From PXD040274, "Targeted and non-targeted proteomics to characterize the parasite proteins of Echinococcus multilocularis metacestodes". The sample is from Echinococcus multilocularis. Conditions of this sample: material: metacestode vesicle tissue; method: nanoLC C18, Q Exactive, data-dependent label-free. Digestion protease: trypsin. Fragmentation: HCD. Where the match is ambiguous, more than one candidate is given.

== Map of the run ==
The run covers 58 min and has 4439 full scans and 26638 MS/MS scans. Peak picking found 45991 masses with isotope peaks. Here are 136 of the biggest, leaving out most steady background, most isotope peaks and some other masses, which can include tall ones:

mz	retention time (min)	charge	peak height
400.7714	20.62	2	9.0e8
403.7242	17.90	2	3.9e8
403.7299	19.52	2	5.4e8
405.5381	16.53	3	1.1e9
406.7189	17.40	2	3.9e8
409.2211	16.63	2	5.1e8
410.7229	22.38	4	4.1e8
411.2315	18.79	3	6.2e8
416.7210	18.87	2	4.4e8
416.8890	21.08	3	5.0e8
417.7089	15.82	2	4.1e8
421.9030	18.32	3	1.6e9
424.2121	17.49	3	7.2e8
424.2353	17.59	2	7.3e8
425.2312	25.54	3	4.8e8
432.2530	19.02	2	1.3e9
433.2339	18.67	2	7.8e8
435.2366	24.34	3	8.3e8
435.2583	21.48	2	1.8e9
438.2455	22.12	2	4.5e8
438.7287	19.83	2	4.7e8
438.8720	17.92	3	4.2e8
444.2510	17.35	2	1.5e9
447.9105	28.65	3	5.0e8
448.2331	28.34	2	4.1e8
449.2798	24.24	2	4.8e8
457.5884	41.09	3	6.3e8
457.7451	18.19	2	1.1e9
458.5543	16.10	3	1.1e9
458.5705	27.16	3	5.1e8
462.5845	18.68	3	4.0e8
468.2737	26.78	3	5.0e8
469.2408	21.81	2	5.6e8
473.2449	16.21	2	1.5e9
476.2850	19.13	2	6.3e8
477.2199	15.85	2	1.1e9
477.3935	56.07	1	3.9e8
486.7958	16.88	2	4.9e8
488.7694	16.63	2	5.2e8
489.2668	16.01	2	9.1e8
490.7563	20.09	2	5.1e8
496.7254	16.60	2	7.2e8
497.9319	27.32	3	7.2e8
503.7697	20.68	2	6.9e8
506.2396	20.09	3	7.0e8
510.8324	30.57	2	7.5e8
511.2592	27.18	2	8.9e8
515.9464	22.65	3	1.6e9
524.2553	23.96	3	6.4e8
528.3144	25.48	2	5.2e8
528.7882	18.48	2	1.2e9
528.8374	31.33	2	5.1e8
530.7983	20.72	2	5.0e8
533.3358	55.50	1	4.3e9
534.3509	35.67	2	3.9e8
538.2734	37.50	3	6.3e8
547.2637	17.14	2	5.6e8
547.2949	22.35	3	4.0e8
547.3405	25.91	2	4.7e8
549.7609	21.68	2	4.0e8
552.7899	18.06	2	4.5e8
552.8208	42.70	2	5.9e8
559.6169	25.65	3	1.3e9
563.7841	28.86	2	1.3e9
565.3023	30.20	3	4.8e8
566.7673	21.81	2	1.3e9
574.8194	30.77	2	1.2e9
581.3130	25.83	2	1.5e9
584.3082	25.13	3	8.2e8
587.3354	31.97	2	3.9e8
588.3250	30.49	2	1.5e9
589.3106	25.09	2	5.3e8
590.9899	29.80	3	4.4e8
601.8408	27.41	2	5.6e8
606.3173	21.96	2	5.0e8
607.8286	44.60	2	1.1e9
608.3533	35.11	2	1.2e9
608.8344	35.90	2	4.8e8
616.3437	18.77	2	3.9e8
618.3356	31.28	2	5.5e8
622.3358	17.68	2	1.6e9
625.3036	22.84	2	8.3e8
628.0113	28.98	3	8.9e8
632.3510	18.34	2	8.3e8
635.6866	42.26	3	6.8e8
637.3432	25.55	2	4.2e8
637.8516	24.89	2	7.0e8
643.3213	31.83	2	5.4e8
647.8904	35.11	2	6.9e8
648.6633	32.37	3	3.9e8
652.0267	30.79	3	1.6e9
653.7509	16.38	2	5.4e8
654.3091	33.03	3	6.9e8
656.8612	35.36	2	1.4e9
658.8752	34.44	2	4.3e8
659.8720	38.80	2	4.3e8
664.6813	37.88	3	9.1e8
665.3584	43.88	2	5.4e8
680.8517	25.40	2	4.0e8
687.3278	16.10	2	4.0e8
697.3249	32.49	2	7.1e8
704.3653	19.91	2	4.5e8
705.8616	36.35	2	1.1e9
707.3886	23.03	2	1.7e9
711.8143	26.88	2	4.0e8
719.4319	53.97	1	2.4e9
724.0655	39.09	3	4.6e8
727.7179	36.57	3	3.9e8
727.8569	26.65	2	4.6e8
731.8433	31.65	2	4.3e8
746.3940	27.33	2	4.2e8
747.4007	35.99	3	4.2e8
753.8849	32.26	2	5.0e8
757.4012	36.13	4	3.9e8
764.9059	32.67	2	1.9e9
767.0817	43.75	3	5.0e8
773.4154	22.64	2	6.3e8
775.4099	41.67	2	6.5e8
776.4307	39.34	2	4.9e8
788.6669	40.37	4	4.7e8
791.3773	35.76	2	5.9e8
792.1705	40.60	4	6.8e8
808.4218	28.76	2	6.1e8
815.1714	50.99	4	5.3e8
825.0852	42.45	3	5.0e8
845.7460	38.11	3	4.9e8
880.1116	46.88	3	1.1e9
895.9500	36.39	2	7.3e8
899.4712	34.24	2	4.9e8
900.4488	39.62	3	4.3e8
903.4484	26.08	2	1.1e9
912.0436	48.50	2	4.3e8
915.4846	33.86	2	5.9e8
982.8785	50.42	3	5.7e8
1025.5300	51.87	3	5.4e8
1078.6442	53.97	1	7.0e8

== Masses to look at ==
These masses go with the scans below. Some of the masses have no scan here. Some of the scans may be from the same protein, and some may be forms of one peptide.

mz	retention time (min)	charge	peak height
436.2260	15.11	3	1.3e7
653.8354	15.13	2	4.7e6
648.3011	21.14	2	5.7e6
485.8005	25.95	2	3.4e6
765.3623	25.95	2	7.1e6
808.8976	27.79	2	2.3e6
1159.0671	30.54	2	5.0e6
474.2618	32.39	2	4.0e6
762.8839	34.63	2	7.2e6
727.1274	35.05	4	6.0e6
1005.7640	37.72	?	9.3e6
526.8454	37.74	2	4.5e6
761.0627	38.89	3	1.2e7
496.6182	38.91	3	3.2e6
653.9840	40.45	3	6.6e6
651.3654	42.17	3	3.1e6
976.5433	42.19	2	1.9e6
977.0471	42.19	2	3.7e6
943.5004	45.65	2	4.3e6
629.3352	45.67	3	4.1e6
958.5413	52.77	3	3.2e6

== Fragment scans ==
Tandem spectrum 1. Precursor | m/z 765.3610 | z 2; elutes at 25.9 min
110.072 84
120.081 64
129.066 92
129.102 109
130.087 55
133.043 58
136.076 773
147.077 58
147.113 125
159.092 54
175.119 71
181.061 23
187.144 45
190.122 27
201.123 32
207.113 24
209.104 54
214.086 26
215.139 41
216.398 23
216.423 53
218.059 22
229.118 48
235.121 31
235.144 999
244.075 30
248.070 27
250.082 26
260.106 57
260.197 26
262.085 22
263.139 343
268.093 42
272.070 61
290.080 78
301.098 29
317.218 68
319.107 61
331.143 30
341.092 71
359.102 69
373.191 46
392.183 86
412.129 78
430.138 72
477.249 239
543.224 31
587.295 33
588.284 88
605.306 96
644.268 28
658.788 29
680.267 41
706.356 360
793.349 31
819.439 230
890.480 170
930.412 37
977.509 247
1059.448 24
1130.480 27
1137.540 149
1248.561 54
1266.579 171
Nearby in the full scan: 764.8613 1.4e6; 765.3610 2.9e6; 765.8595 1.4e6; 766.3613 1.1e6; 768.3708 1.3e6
Peptide call: YVEC(+57.02)SALTQC(+57.02)GLK picked at isotope +1, 99%
From: Ras gtpase (EmuJ_000809400, A0A068YE84)
Peak labels: 235.144: a2, 136.076: immonium Y, 706.356: y6, 263.139: b2, 977.509: y9, 477.249: y4, 819.439: y7, 1266.579: y11, 890.480: y8, 1137.540: y10, 147.113: y1, 129.102: y1-H2O, 605.306: y5, 588.284: y5-NH3, 392.183: b3, 290.080: int EC(+57.02), 317.218: y3, 319.107: int C(+57.02)SA, 272.070: int EC(+57.02)-H2O, 133.043: immonium C(cam), 130.087: y1-NH3, 1248.561: y11-H2O, 229.118: int VE, 187.144: int LT-CO, 215.139: int LT, 201.123: int VE-CO, 331.143: int C(+57.02)GL, 301.098: int C(+57.02)SA-H2O, 248.070: int C(+57.02)S, 260.197: y2, 218.059: int C(+57.02)G, 262.085: int EC(+57.02)-CO

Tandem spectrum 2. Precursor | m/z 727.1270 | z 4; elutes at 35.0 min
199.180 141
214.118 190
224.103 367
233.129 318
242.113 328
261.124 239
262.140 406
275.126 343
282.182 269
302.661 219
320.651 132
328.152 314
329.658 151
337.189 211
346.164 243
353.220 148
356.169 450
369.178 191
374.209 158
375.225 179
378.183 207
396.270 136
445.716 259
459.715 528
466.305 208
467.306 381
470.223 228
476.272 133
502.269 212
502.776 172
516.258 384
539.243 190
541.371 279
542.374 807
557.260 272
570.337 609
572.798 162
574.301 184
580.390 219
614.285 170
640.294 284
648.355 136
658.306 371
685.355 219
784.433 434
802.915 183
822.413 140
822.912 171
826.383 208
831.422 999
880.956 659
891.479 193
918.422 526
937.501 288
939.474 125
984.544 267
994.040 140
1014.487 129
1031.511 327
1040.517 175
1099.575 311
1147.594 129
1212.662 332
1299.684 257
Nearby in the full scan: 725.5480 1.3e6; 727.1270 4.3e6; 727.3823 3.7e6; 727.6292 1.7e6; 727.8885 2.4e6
Peptide call: HHAPNTPYLLVGTQIDLRDDTATLDK picked at isotope +1, 99%
From: Ras gtpase (EmuJ_000809400, A0A068YE84)
Peak labels: 831.422: y15^2, 880.956: y16^2, 459.715: b8^2, 918.422: b8, 262.140: y2, 516.258: b9^2, 658.306: b6, 275.126: b2, 1031.511: b9, 233.129: int PY-CO, 328.152: b3-H2O, 937.501: y17^2, 640.294: b6-H2O, 557.260: b5, 346.164: b3, 261.124: int PY, 378.183: b7^2, 369.178: b7-H2O^2, 539.243: b5-H2O, 574.301: y10^2, 802.915: y14^2, 375.225: y3, 822.912: y15-NH3^2, 572.798: b10^2, 374.209: int PYL, 329.658: b6^2, 822.413: y15-H2O^2, 994.040: y18^2, 648.355: y6, 476.272: y4, 320.651: b6-H2O^2, 1014.487: b9-NH3, 1147.594: y10

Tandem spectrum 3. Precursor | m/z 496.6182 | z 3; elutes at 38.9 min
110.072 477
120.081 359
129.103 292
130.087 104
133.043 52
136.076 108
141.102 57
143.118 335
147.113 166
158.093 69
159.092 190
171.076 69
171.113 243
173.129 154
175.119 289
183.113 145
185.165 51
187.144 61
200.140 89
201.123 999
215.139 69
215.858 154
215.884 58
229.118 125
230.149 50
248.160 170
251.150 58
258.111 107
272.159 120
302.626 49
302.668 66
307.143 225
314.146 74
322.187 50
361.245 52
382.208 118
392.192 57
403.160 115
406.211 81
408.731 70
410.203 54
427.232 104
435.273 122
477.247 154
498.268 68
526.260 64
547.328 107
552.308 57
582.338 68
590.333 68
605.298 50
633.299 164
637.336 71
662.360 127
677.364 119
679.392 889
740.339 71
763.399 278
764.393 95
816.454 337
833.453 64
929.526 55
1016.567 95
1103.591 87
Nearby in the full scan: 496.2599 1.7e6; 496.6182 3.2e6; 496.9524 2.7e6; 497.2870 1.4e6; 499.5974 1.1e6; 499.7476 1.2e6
Peptide call: LGITSSIHPFFLR, 99%
From: Translation initiation factor eIF2B subunit delta (A0A068Y852)
Peak labels: 679.392: y5, 110.072: immonium H, 120.081: immonium F, 816.454: y6, 143.118: a2, 175.119: y1, 171.113: b2, 662.360: y5-NH3, 435.273: y3, 272.159: int GIT, 1016.567: y8, 1103.591: y9, 408.731: y6^2, 158.093: y1-NH3, 582.338: y4, 552.308: y9^2, 929.526: y7
Further peaks fit a co-eluting peptide: LGANAILGVSLAVC(+57.02)K [z=3] - 147.113: y1, 307.143: y2, 406.211: y3, 427.232: b5, 477.247: y4, 590.333: y5, 677.364: y6, 833.453: y8

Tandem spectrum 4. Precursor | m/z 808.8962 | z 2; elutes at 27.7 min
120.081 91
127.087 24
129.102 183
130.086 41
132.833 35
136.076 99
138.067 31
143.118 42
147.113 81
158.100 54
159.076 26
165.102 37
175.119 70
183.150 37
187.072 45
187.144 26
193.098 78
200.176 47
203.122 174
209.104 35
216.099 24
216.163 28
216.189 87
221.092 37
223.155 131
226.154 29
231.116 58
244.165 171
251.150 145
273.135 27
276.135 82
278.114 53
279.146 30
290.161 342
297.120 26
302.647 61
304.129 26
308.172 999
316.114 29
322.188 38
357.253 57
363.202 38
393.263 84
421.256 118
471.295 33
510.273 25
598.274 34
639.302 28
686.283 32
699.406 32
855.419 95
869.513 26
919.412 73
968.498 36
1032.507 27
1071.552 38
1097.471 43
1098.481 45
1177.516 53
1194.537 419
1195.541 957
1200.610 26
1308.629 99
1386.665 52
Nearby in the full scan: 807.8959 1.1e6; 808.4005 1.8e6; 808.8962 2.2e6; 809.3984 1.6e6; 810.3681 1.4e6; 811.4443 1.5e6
Peptide call: MVGEESDAVEVNPIK, 85%
From: 28S ribosomal protein S7 mitochondrial (EmuJ_000424500, A0A068XX92)
Peak labels: 129.102: y1-H2O, 203.122: a2, 147.113: y1, 231.116: b2, 357.253: y3, 1386.665: y13, 130.086: y1-NH3, 1071.552: y10, 471.295: y4, 699.406: y6, 1200.610: y11, 869.513: y8

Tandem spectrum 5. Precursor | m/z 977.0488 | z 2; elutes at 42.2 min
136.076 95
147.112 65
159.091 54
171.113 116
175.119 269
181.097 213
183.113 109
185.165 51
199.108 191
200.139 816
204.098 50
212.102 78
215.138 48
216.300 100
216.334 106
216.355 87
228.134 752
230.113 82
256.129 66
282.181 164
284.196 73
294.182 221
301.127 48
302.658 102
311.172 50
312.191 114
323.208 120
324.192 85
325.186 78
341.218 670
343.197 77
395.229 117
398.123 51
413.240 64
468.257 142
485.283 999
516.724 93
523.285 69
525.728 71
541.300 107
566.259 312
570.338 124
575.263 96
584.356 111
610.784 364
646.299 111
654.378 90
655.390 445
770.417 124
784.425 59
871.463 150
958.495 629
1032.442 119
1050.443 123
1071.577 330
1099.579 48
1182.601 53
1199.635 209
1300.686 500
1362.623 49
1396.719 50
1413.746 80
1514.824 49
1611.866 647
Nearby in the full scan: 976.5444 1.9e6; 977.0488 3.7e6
Peptide call: NLLPTITQLSTDAVPNVR picked at isotope +1, 99%
From: Serine:threonine protein phosphatase 2A 65 kDa (A0A068Y1G7)
Peak labels: 485.283: y4, 200.139: a2, 228.134: b2, 341.218: b3, 1611.866: y15, 958.495: y9, 1300.686: y12, 655.390: y6, 1071.577: y10, 175.119: y1, 294.182: int LPT-H2O, 181.097: int PT-H2O, 1199.635: y11, 199.108: int PT, 871.463: y8, 468.257: y4-NH3, 770.417: y7, 323.208: b3-H2O, 171.113: int AV, 312.191: int LPT, 584.356: y5, 541.300: int PTITQ, 654.378: int PTITQL, 324.192: b3-NH3, 230.113: int TQ, 325.186: int ITQ-H2O, 212.102: int PN, 343.197: int ITQ, 413.240: int PTIT, 311.172: int VPN, 1514.824: y14, 215.138: int TI

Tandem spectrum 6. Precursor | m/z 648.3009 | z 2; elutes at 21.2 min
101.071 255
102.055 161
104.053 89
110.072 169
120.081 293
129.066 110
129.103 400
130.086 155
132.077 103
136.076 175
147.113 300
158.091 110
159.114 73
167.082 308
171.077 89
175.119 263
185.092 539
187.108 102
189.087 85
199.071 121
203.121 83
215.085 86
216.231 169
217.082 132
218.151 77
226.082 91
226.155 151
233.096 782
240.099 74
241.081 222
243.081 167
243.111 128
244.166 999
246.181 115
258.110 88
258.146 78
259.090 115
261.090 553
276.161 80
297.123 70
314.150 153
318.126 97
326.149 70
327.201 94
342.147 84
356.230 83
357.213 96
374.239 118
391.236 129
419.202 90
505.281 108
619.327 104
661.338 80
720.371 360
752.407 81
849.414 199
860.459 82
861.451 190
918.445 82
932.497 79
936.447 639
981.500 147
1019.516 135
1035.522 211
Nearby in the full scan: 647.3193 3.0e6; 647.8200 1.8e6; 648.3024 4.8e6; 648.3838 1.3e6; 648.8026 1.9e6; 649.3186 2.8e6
Peptide call: EMVSETNMQVK, 99%
From: Serine:threonine protein phosphatase 2A 65 kDa (A0A068Y1G7)
Peak labels: 233.096: a2, 936.447: y8, 261.090: b2, 129.103: y1-H2O, 720.371: y6, 147.113: y1, 101.071: immonium Q, 1035.522: y9, 849.414: y7, 243.081: b2-H2O, 102.055: a1, 130.086: y1-NH3, 374.239: y3, 246.181: y2, 505.281: y4, 619.327: y5, 357.213: y3-NH3, 104.053: immonium M, 342.147: b3-H2O, 356.230: y3-H2O

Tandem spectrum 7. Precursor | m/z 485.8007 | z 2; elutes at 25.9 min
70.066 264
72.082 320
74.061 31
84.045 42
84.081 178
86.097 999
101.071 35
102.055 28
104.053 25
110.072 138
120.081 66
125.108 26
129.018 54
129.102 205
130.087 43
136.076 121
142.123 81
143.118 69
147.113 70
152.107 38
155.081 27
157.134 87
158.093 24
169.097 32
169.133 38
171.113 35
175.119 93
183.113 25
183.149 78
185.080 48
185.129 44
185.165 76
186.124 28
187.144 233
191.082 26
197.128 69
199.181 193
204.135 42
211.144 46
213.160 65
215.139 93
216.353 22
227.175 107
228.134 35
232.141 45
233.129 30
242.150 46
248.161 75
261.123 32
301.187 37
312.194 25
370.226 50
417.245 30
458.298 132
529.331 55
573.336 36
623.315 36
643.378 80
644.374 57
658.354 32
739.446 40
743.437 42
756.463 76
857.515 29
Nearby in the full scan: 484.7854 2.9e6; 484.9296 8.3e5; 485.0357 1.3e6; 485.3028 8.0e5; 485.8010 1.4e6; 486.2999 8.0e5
Peptide call: LTLNAPITK, 99%
From: Transcription factor a mitochondrial (EmuJ_000178500, A0A087W0H2)
Peak labels: 86.097: immonium L/I, 70.066: immonium P, 187.144: a2, 129.102: y1-H2O, 84.081: immonium K-NH3, 458.298: y4, 215.139: b2, 643.378: y6, 183.149: int PI-CO, 756.463: y7, 248.161: y2, 147.113: y1, 197.128: b2-H2O, 529.331: y5, 211.144: int PI, 130.087: y1-NH3, 228.134: int LN, 169.097: int AP, 74.061: immonium T, 857.515: y8, 312.194: int PIT
Further peaks fit a co-eluting peptide: LIVAGVGGVGK [z=2] - 204.135: y2, 227.175: b2, 417.245: y5, 573.336: y7, 644.374: y8, 743.437: y9

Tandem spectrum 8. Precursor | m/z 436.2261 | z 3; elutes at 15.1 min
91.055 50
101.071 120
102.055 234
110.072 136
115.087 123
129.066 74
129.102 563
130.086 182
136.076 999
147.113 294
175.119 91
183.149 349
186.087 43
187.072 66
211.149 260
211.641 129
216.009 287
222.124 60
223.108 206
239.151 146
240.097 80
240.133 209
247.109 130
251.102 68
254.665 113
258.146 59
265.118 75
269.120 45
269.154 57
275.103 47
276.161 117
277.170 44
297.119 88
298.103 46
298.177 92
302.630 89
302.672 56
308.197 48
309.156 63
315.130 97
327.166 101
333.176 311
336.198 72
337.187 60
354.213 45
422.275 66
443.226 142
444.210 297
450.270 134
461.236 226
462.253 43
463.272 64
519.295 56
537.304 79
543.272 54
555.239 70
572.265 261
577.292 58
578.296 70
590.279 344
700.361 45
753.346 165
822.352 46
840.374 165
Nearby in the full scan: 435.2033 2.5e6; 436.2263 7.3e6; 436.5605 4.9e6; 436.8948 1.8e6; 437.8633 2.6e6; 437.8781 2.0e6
Peptide call: QKPISYEQGEK, 99%
From: Ras gtpase (EmuJ_000809400, A0A068YE84)
Peak labels: 136.076: immonium Y, 129.102: y1-H2O, 590.279: y5, 333.176: y3, 444.210: y4-NH3, 147.113: y1, 572.265: y5-H2O, 102.055: immonium E, 461.236: y4, 240.133: b2-NH3, 223.108: int SY-CO, 130.086: y1-NH3, 753.346: y6, 840.374: y7, 239.151: b2-H2O, 443.226: y4-H2O, 450.270: b4-NH3, 101.071: a1, 315.130: int EQG, 298.177: int PIS, 297.119: int EQG-H2O, 537.304: b5-NH3, 251.102: int SY, 187.072: int GE, 337.187: b3-NH3, 258.146: y2-H2O, 269.154: b5-NH3^2, 354.213: b3, 700.361: b6-NH3, 186.087: int QG

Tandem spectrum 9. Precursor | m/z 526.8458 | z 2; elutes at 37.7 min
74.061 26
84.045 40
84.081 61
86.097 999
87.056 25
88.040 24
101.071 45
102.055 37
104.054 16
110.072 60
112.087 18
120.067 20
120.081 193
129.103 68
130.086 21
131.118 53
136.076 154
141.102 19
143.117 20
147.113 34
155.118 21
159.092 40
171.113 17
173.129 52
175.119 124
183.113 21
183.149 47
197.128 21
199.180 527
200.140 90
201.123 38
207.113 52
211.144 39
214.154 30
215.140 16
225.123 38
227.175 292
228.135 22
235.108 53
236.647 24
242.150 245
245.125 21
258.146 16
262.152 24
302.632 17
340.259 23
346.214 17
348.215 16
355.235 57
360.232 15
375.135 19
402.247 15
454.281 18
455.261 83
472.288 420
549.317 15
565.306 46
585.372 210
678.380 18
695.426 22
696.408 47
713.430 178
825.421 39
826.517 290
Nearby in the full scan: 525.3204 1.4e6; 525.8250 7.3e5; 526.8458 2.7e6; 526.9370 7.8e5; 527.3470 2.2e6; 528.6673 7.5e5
Peptide call: LILQIPLSR, 99%
From: Islet cell autoantigen 1 (EmuJ_000262900, A0A087W2E5)
Peak labels: 86.097: immonium L/I, 199.180: a2, 472.288: y4, 227.175: b2, 826.517: y7, 242.150: int LQ, 585.372: y5, 713.430: y6, 175.119: y1, 455.261: y4-NH3, 355.235: int ILQ, 173.129: int LS-CO, 183.149: int IP-CO, 696.408: y6-NH3, 101.071: immonium Q, 84.045: immonium Q-NH3, 211.144: int IP, 201.123: int LS, 214.154: int LQ-CO, 262.152: y2, 236.647: y4^2, 340.259: b3, 695.426: y6-H2O, 228.135: y4-NH3^2, 183.113: int LS-H2O, 245.125: y2-NH3, 112.087: immonium R-NH3, 454.281: y4-H2O, 348.215: y6-H2O^2

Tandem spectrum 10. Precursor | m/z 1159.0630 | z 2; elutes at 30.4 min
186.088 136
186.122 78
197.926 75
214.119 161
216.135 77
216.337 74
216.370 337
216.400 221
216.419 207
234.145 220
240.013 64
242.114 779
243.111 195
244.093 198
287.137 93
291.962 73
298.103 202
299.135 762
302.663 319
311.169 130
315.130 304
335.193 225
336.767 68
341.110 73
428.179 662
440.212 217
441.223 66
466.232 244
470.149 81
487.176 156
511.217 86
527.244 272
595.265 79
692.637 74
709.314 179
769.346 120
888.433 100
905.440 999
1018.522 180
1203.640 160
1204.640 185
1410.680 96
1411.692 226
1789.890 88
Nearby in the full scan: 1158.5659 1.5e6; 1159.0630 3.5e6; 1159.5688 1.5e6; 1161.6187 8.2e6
Peptide call: VYIC(+57.02)EQLSGNKGSSLQSMTSK, 60%
From: Transcription factor a mitochondrial (EmuJ_000178500, A0A087W0H2), if the peptide is right
Peak labels: 466.232: y4, 1411.692: y14, 335.193: y3, 234.145: y2, 888.433: b7-H2O, 216.135: y2-H2O

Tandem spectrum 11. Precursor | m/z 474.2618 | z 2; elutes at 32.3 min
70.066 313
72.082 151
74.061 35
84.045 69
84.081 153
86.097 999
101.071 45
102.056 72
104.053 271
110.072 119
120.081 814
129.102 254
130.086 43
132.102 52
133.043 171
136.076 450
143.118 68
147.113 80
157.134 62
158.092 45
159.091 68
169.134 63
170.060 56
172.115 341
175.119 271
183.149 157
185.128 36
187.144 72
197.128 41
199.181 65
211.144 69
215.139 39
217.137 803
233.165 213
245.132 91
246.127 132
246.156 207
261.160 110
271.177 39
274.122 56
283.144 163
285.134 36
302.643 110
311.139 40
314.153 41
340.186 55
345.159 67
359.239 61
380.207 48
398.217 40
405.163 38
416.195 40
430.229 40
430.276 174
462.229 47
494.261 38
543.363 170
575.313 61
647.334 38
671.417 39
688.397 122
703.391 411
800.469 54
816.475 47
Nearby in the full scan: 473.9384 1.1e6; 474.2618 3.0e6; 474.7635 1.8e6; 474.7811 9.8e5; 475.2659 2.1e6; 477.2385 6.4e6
Peptide call: MIC(+57.02)LAALR, 99%
From: Serine:threonine protein phosphatase 2A 65 kDa (A0A068Y1G7)
Peak labels: 86.097: immonium L/I, 217.137: a2, 703.391: y6, 104.053: immonium M, 175.119: y1, 430.276: y4, 133.043: immonium C(cam), 543.363: y5, 245.132: b2, 345.159: int C(+57.02)LA, 359.239: y3, 816.475: y7, 158.092: y1-NH3, 416.195: int C(+57.02)LAA, 271.177: y2-NH3, 405.163: b3

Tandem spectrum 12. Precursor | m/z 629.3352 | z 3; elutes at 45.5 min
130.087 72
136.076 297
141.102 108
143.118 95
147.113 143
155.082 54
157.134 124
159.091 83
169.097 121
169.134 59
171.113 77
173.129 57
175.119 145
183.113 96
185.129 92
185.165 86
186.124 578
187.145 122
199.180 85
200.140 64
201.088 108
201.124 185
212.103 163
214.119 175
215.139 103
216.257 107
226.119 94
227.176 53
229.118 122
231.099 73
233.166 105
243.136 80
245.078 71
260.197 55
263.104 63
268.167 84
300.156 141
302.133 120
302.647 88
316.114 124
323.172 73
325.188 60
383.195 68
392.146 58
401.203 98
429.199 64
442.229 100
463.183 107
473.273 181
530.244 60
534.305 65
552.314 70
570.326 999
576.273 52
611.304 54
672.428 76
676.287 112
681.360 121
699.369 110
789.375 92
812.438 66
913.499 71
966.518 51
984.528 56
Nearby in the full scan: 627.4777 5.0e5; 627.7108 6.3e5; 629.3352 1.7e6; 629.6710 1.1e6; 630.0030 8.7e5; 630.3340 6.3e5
Peptide call: NVFDEAILATLEPPQTK, 99%
From: Ras gtpase (EmuJ_000809400, A0A068YE84)
Peak labels: 570.326: y5, 186.124: a2, 473.273: y4, 214.119: b2, 147.113: y1, 316.114: int DEA, 681.360: y6-H2O, 676.287: b6, 699.369: y6, 463.183: int FDEA, 789.375: b7, 323.172: int PPQ, 130.087: y1-NH3, 913.499: y8, 552.314: y5-H2O, 812.438: y7, 429.199: int DEAI, 392.146: int FDE, 984.528: y9, 966.518: y9-H2O

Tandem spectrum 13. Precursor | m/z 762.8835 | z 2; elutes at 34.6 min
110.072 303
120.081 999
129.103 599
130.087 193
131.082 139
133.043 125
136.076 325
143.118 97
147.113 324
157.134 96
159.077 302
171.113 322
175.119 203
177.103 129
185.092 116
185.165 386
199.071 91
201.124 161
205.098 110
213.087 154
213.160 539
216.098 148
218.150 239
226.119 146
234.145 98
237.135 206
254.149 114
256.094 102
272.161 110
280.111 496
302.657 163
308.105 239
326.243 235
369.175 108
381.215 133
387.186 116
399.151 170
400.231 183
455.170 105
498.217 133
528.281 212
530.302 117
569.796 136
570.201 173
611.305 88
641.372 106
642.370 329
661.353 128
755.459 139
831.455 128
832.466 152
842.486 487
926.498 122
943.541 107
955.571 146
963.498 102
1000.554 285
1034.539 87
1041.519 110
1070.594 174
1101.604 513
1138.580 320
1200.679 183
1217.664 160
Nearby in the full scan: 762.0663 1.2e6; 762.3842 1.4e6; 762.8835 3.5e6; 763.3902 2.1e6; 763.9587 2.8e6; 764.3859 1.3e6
Peptide call: LGTDPDADVIFYAK, 99%
From: Serine:threonine protein phosphatase 2A 65 kDa (A0A068Y1G7)
Peak labels: 120.081: immonium F, 129.103: y1-H2O, 136.076: immonium Y, 147.113: y1, 171.113: b2, 1138.580: y10, 218.150: y2, 528.281: y4, 130.087: y1-NH3, 399.151: int DPDA, 201.124: y2-NH3, 569.796: y10^2, 381.215: y3, 498.217: int PDADV, 926.498: y8, 387.186: b4, 254.149: b3-H2O, 272.161: b3, 1041.519: y9, 369.175: b4-H2O, 641.372: y5, 143.118: a2, 611.305: int PDADVI
Further peaks fit a co-eluting peptide: C(+57.02)FFDISIGGKPAGR [z=2] - 175.119: y1, 308.105: b2, 400.231: y4, 570.201: b4, 642.370: y7, 842.486: y9, 955.571: y10, 1070.594: y11, 1217.664: y12

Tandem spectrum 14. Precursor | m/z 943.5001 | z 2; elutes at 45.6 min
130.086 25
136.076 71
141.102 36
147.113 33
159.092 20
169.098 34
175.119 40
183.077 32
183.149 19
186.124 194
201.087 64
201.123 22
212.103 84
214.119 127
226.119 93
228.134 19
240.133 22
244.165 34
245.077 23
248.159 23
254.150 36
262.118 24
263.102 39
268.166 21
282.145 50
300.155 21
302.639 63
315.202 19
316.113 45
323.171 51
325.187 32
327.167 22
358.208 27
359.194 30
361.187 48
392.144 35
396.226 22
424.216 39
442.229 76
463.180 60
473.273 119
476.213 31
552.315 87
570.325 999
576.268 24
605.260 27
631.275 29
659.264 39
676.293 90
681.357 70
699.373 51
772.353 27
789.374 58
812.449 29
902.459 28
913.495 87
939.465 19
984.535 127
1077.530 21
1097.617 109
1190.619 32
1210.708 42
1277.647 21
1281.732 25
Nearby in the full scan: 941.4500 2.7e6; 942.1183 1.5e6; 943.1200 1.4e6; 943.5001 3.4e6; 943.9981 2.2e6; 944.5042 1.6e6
Same neutral mass as scan 12, at another charge and at about the same time. Shared peaks include scan 12's b7, y1, y4, y5, y6, y7, y8 and y9.
Peptide call: NVFDEAILATLEPPQTK, 99%
From: Ras gtpase (EmuJ_000809400, A0A068YE84)
Peak labels: 570.325: y5, 186.124: a2, 984.535: y9, 214.119: b2, 473.273: y4, 1097.617: y10, 226.119: int PQ, 676.293: b6, 552.315: y5-H2O, 913.495: y8, 681.357: y6-H2O, 201.087: int EA, 463.180: int FDEA, 789.374: b7, 699.373: y6, 323.171: int PPQ, 361.187: b3, 316.113: int DEA, 1210.708: y11, 263.102: int FD, 659.264: b6-NH3, 424.216: int PPQT, 392.144: int FDE, 147.113: y1, 183.077: int EA-H2O, 476.213: b4, 359.194: y3-NH3, 812.449: y7, 902.459: b8, 358.208: y3-H2O, 772.353: b7-NH3, 605.260: b5, 130.086: y1-NH3, 1281.732: y12, 248.159: y2, 245.077: int DE, 327.167: int PQT

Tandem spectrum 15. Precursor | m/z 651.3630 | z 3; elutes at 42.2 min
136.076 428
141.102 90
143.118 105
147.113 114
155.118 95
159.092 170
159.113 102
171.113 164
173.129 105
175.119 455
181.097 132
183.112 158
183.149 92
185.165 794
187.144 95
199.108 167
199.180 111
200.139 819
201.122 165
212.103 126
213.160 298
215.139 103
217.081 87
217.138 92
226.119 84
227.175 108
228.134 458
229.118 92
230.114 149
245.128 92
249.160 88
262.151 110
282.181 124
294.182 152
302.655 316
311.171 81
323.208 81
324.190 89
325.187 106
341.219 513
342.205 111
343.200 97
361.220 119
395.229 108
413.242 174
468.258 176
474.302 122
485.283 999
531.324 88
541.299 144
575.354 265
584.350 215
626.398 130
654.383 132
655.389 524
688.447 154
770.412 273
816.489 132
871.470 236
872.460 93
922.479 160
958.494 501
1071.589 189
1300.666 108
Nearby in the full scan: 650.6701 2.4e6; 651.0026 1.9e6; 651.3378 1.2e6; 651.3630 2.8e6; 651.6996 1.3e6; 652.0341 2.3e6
Peptide call: NLLPTITQLSTDAVPNVR, 99%
From: Serine:threonine protein phosphatase 2A 65 kDa (A0A068Y1G7)
Peak labels: 485.283: y4, 200.139: a2, 655.389: y6, 341.219: b3, 958.494: y9, 228.134: b2, 175.119: y1, 770.412: y7, 871.470: y8, 584.350: y5, 1071.589: y10, 468.258: y4-NH3, 413.242: int PTIT, 199.108: int PT, 201.122: int LS, 171.113: int AV, 183.112: int LS-H2O, 230.114: int TQ, 541.299: int PTITQ, 181.097: int PT-H2O, 654.383: int PTITQL, 212.103: int PN, 199.180: int LL-CO, 227.175: int LL, 325.187: int ITQ-H2O, 143.118: int AV-CO, 173.129: int LS-CO, 215.139: int TI, 343.200: int ITQ, 187.144: int TI-CO, 324.190: b3-NH3, 217.081: int TD, 323.208: b3-H2O, 311.171: int VPN

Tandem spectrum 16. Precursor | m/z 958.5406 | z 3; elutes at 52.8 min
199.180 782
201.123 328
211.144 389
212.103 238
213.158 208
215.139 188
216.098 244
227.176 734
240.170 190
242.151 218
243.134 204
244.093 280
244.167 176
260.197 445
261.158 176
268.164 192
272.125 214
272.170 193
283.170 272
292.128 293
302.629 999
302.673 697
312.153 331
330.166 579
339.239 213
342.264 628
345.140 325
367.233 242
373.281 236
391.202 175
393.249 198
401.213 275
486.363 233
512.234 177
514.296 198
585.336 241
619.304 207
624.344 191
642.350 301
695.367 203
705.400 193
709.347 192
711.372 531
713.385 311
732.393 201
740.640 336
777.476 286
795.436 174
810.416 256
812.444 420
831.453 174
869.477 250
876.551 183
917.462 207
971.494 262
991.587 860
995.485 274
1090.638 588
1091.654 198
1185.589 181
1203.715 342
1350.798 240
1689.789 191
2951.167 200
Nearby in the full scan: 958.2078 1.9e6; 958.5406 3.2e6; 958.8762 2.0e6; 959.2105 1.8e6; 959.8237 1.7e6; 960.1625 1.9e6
Peptide call: LTDLQAAVGPIVTNEFLVDVYQILLK picked at isotope +1, 95%
From: Serine:threonine protein phosphatase 2A 65 kDa (A0A068Y1G7)
Peak labels: 991.587: y8, 1090.638: y9, 330.166: b3, 260.197: y2, 812.444: b8, 1203.715: y10, 312.153: b3-H2O, 345.140: int TNE, 713.385: b7, 642.350: b6, 777.476: y6, 869.477: b9, 367.233: int VGPI, 1350.798: y11, 373.281: y3, 486.363: y4, 242.151: int AAV, 695.367: b7-H2O, 268.164: int GPI, 624.344: b6-H2O, 215.139: b2, 876.551: y7, 795.436: b8-NH3

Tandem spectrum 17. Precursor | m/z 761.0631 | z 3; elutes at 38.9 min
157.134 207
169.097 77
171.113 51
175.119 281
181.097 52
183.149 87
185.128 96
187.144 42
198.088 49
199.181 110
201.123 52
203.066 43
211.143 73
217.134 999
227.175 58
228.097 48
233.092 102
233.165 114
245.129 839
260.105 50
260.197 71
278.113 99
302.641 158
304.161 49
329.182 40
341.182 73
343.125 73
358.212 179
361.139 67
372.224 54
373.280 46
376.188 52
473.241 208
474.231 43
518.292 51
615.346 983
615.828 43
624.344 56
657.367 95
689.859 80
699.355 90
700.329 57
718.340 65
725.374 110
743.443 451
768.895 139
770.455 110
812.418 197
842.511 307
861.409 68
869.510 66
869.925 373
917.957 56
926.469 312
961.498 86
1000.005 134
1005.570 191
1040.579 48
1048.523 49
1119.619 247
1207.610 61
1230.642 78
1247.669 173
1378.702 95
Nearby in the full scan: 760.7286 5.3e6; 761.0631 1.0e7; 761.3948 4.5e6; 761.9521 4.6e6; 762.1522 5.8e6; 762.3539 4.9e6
Peptide call: LAPFLDSSAMQNYVKPTLER picked at isotope +1, 99%
From: Serine:threonine protein phosphatase 2A 65 kDa (A0A068Y1G7)
Peak labels: 217.134: int PF-CO, 615.346: y5, 245.129: int PF, 743.443: y6, 869.925: y15^2, 926.469: y16^2, 842.511: y7, 175.119: y1, 1119.619: y9, 473.241: int PFLD, 157.134: a2, 812.418: y14^2, 1005.570: y8, 358.212: int PFL, 1247.669: y10, 768.895: y13^2, 1000.005: y17^2, 725.374: y12^2, 278.113: int NY, 185.128: b2, 1378.702: y11, 657.367: b6, 699.355: y18^3, 689.859: y11^2, 1230.642: y10-NH3, 169.097: int AP, 861.409: y15-NH3^2, 624.344: y10^2, 917.957: y16-NH3^2, 372.224: y6^2, 376.188: int FLD, 518.292: y4, 260.105: int MQ, 304.161: y2, 1048.523: y18^2, 203.066: int DS, 615.828: y10-NH3^2

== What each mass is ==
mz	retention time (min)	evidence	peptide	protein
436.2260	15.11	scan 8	QKPISYEQGEK	Ras gtpase (A0A068YE84)
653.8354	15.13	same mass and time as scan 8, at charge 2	QKPISYEQGEK	Ras gtpase (A0A068YE84)
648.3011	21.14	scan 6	EMVSETNMQVK	Serine:threonine protein phosphatase 2A 65 kDa (A0A068Y1G7)
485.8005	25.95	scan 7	LTLNAPITK	Transcription factor a mitochondrial (A0A087W0H2)
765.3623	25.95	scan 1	YVEC(+57.02)SALTQC(+57.02)GLK picked at isotope +1	Ras gtpase (A0A068YE84)
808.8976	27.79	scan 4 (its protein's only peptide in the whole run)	MVGEESDAVEVNPIK	28S ribosomal protein S7 mitochondrial (A0A068XX92) (rests on one peptide)
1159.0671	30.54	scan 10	VYIC(+57.02)EQLSGNKGSSLQSMTSK (uncertain)	Transcription factor a mitochondrial (A0A087W0H2), if the peptide is right
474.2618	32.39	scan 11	MIC(+57.02)LAALR	Serine:threonine protein phosphatase 2A 65 kDa (A0A068Y1G7)
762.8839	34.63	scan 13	LGTDPDADVIFYAK	Serine:threonine protein phosphatase 2A 65 kDa (A0A068Y1G7)
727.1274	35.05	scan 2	HHAPNTPYLLVGTQIDLRDDTATLDK picked at isotope +1	Ras gtpase (A0A068YE84)
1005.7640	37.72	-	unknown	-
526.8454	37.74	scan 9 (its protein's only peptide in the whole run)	LILQIPLSR	Islet cell autoantigen 1 (A0A087W2E5) (rests on one peptide)
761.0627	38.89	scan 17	LAPFLDSSAMQNYVKPTLER picked at isotope +1	Serine:threonine protein phosphatase 2A 65 kDa (A0A068Y1G7)
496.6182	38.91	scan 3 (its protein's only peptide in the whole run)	LGITSSIHPFFLR	Translation initiation factor eIF2B subunit delta (A0A068Y852) (rests on one peptide)
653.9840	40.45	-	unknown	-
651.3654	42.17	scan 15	NLLPTITQLSTDAVPNVR	Serine:threonine protein phosphatase 2A 65 kDa (A0A068Y1G7)
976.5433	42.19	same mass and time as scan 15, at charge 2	NLLPTITQLSTDAVPNVR	Serine:threonine protein phosphatase 2A 65 kDa (A0A068Y1G7)
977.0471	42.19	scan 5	NLLPTITQLSTDAVPNVR picked at isotope +1	Serine:threonine protein phosphatase 2A 65 kDa (A0A068Y1G7)
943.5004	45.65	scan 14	NVFDEAILATLEPPQTK	Ras gtpase (A0A068YE84)
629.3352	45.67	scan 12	NVFDEAILATLEPPQTK	Ras gtpase (A0A068YE84)
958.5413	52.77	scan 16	LTDLQAAVGPIVTNEFLVDVYQILLK picked at isotope +1	Serine:threonine protein phosphatase 2A 65 kDa (A0A068Y1G7)

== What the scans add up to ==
- Scans 1, 2, 8, 12 and 14: 4 peptides of Ras gtpase (EmuJ_000809400, A0A068YE84). These scans cover residues 107-132, 138-148 and 158-187 of its 194 residues.
- Scans 5, 6, 11, 13, 15, 16 and 17: 6 peptides of Serine:threonine protein phosphatase 2A 65 kDa (A0A068Y1G7). These scans cover residues 269-294, 335-345, 502-509, 525-542 and 552-585 of its 596 residues.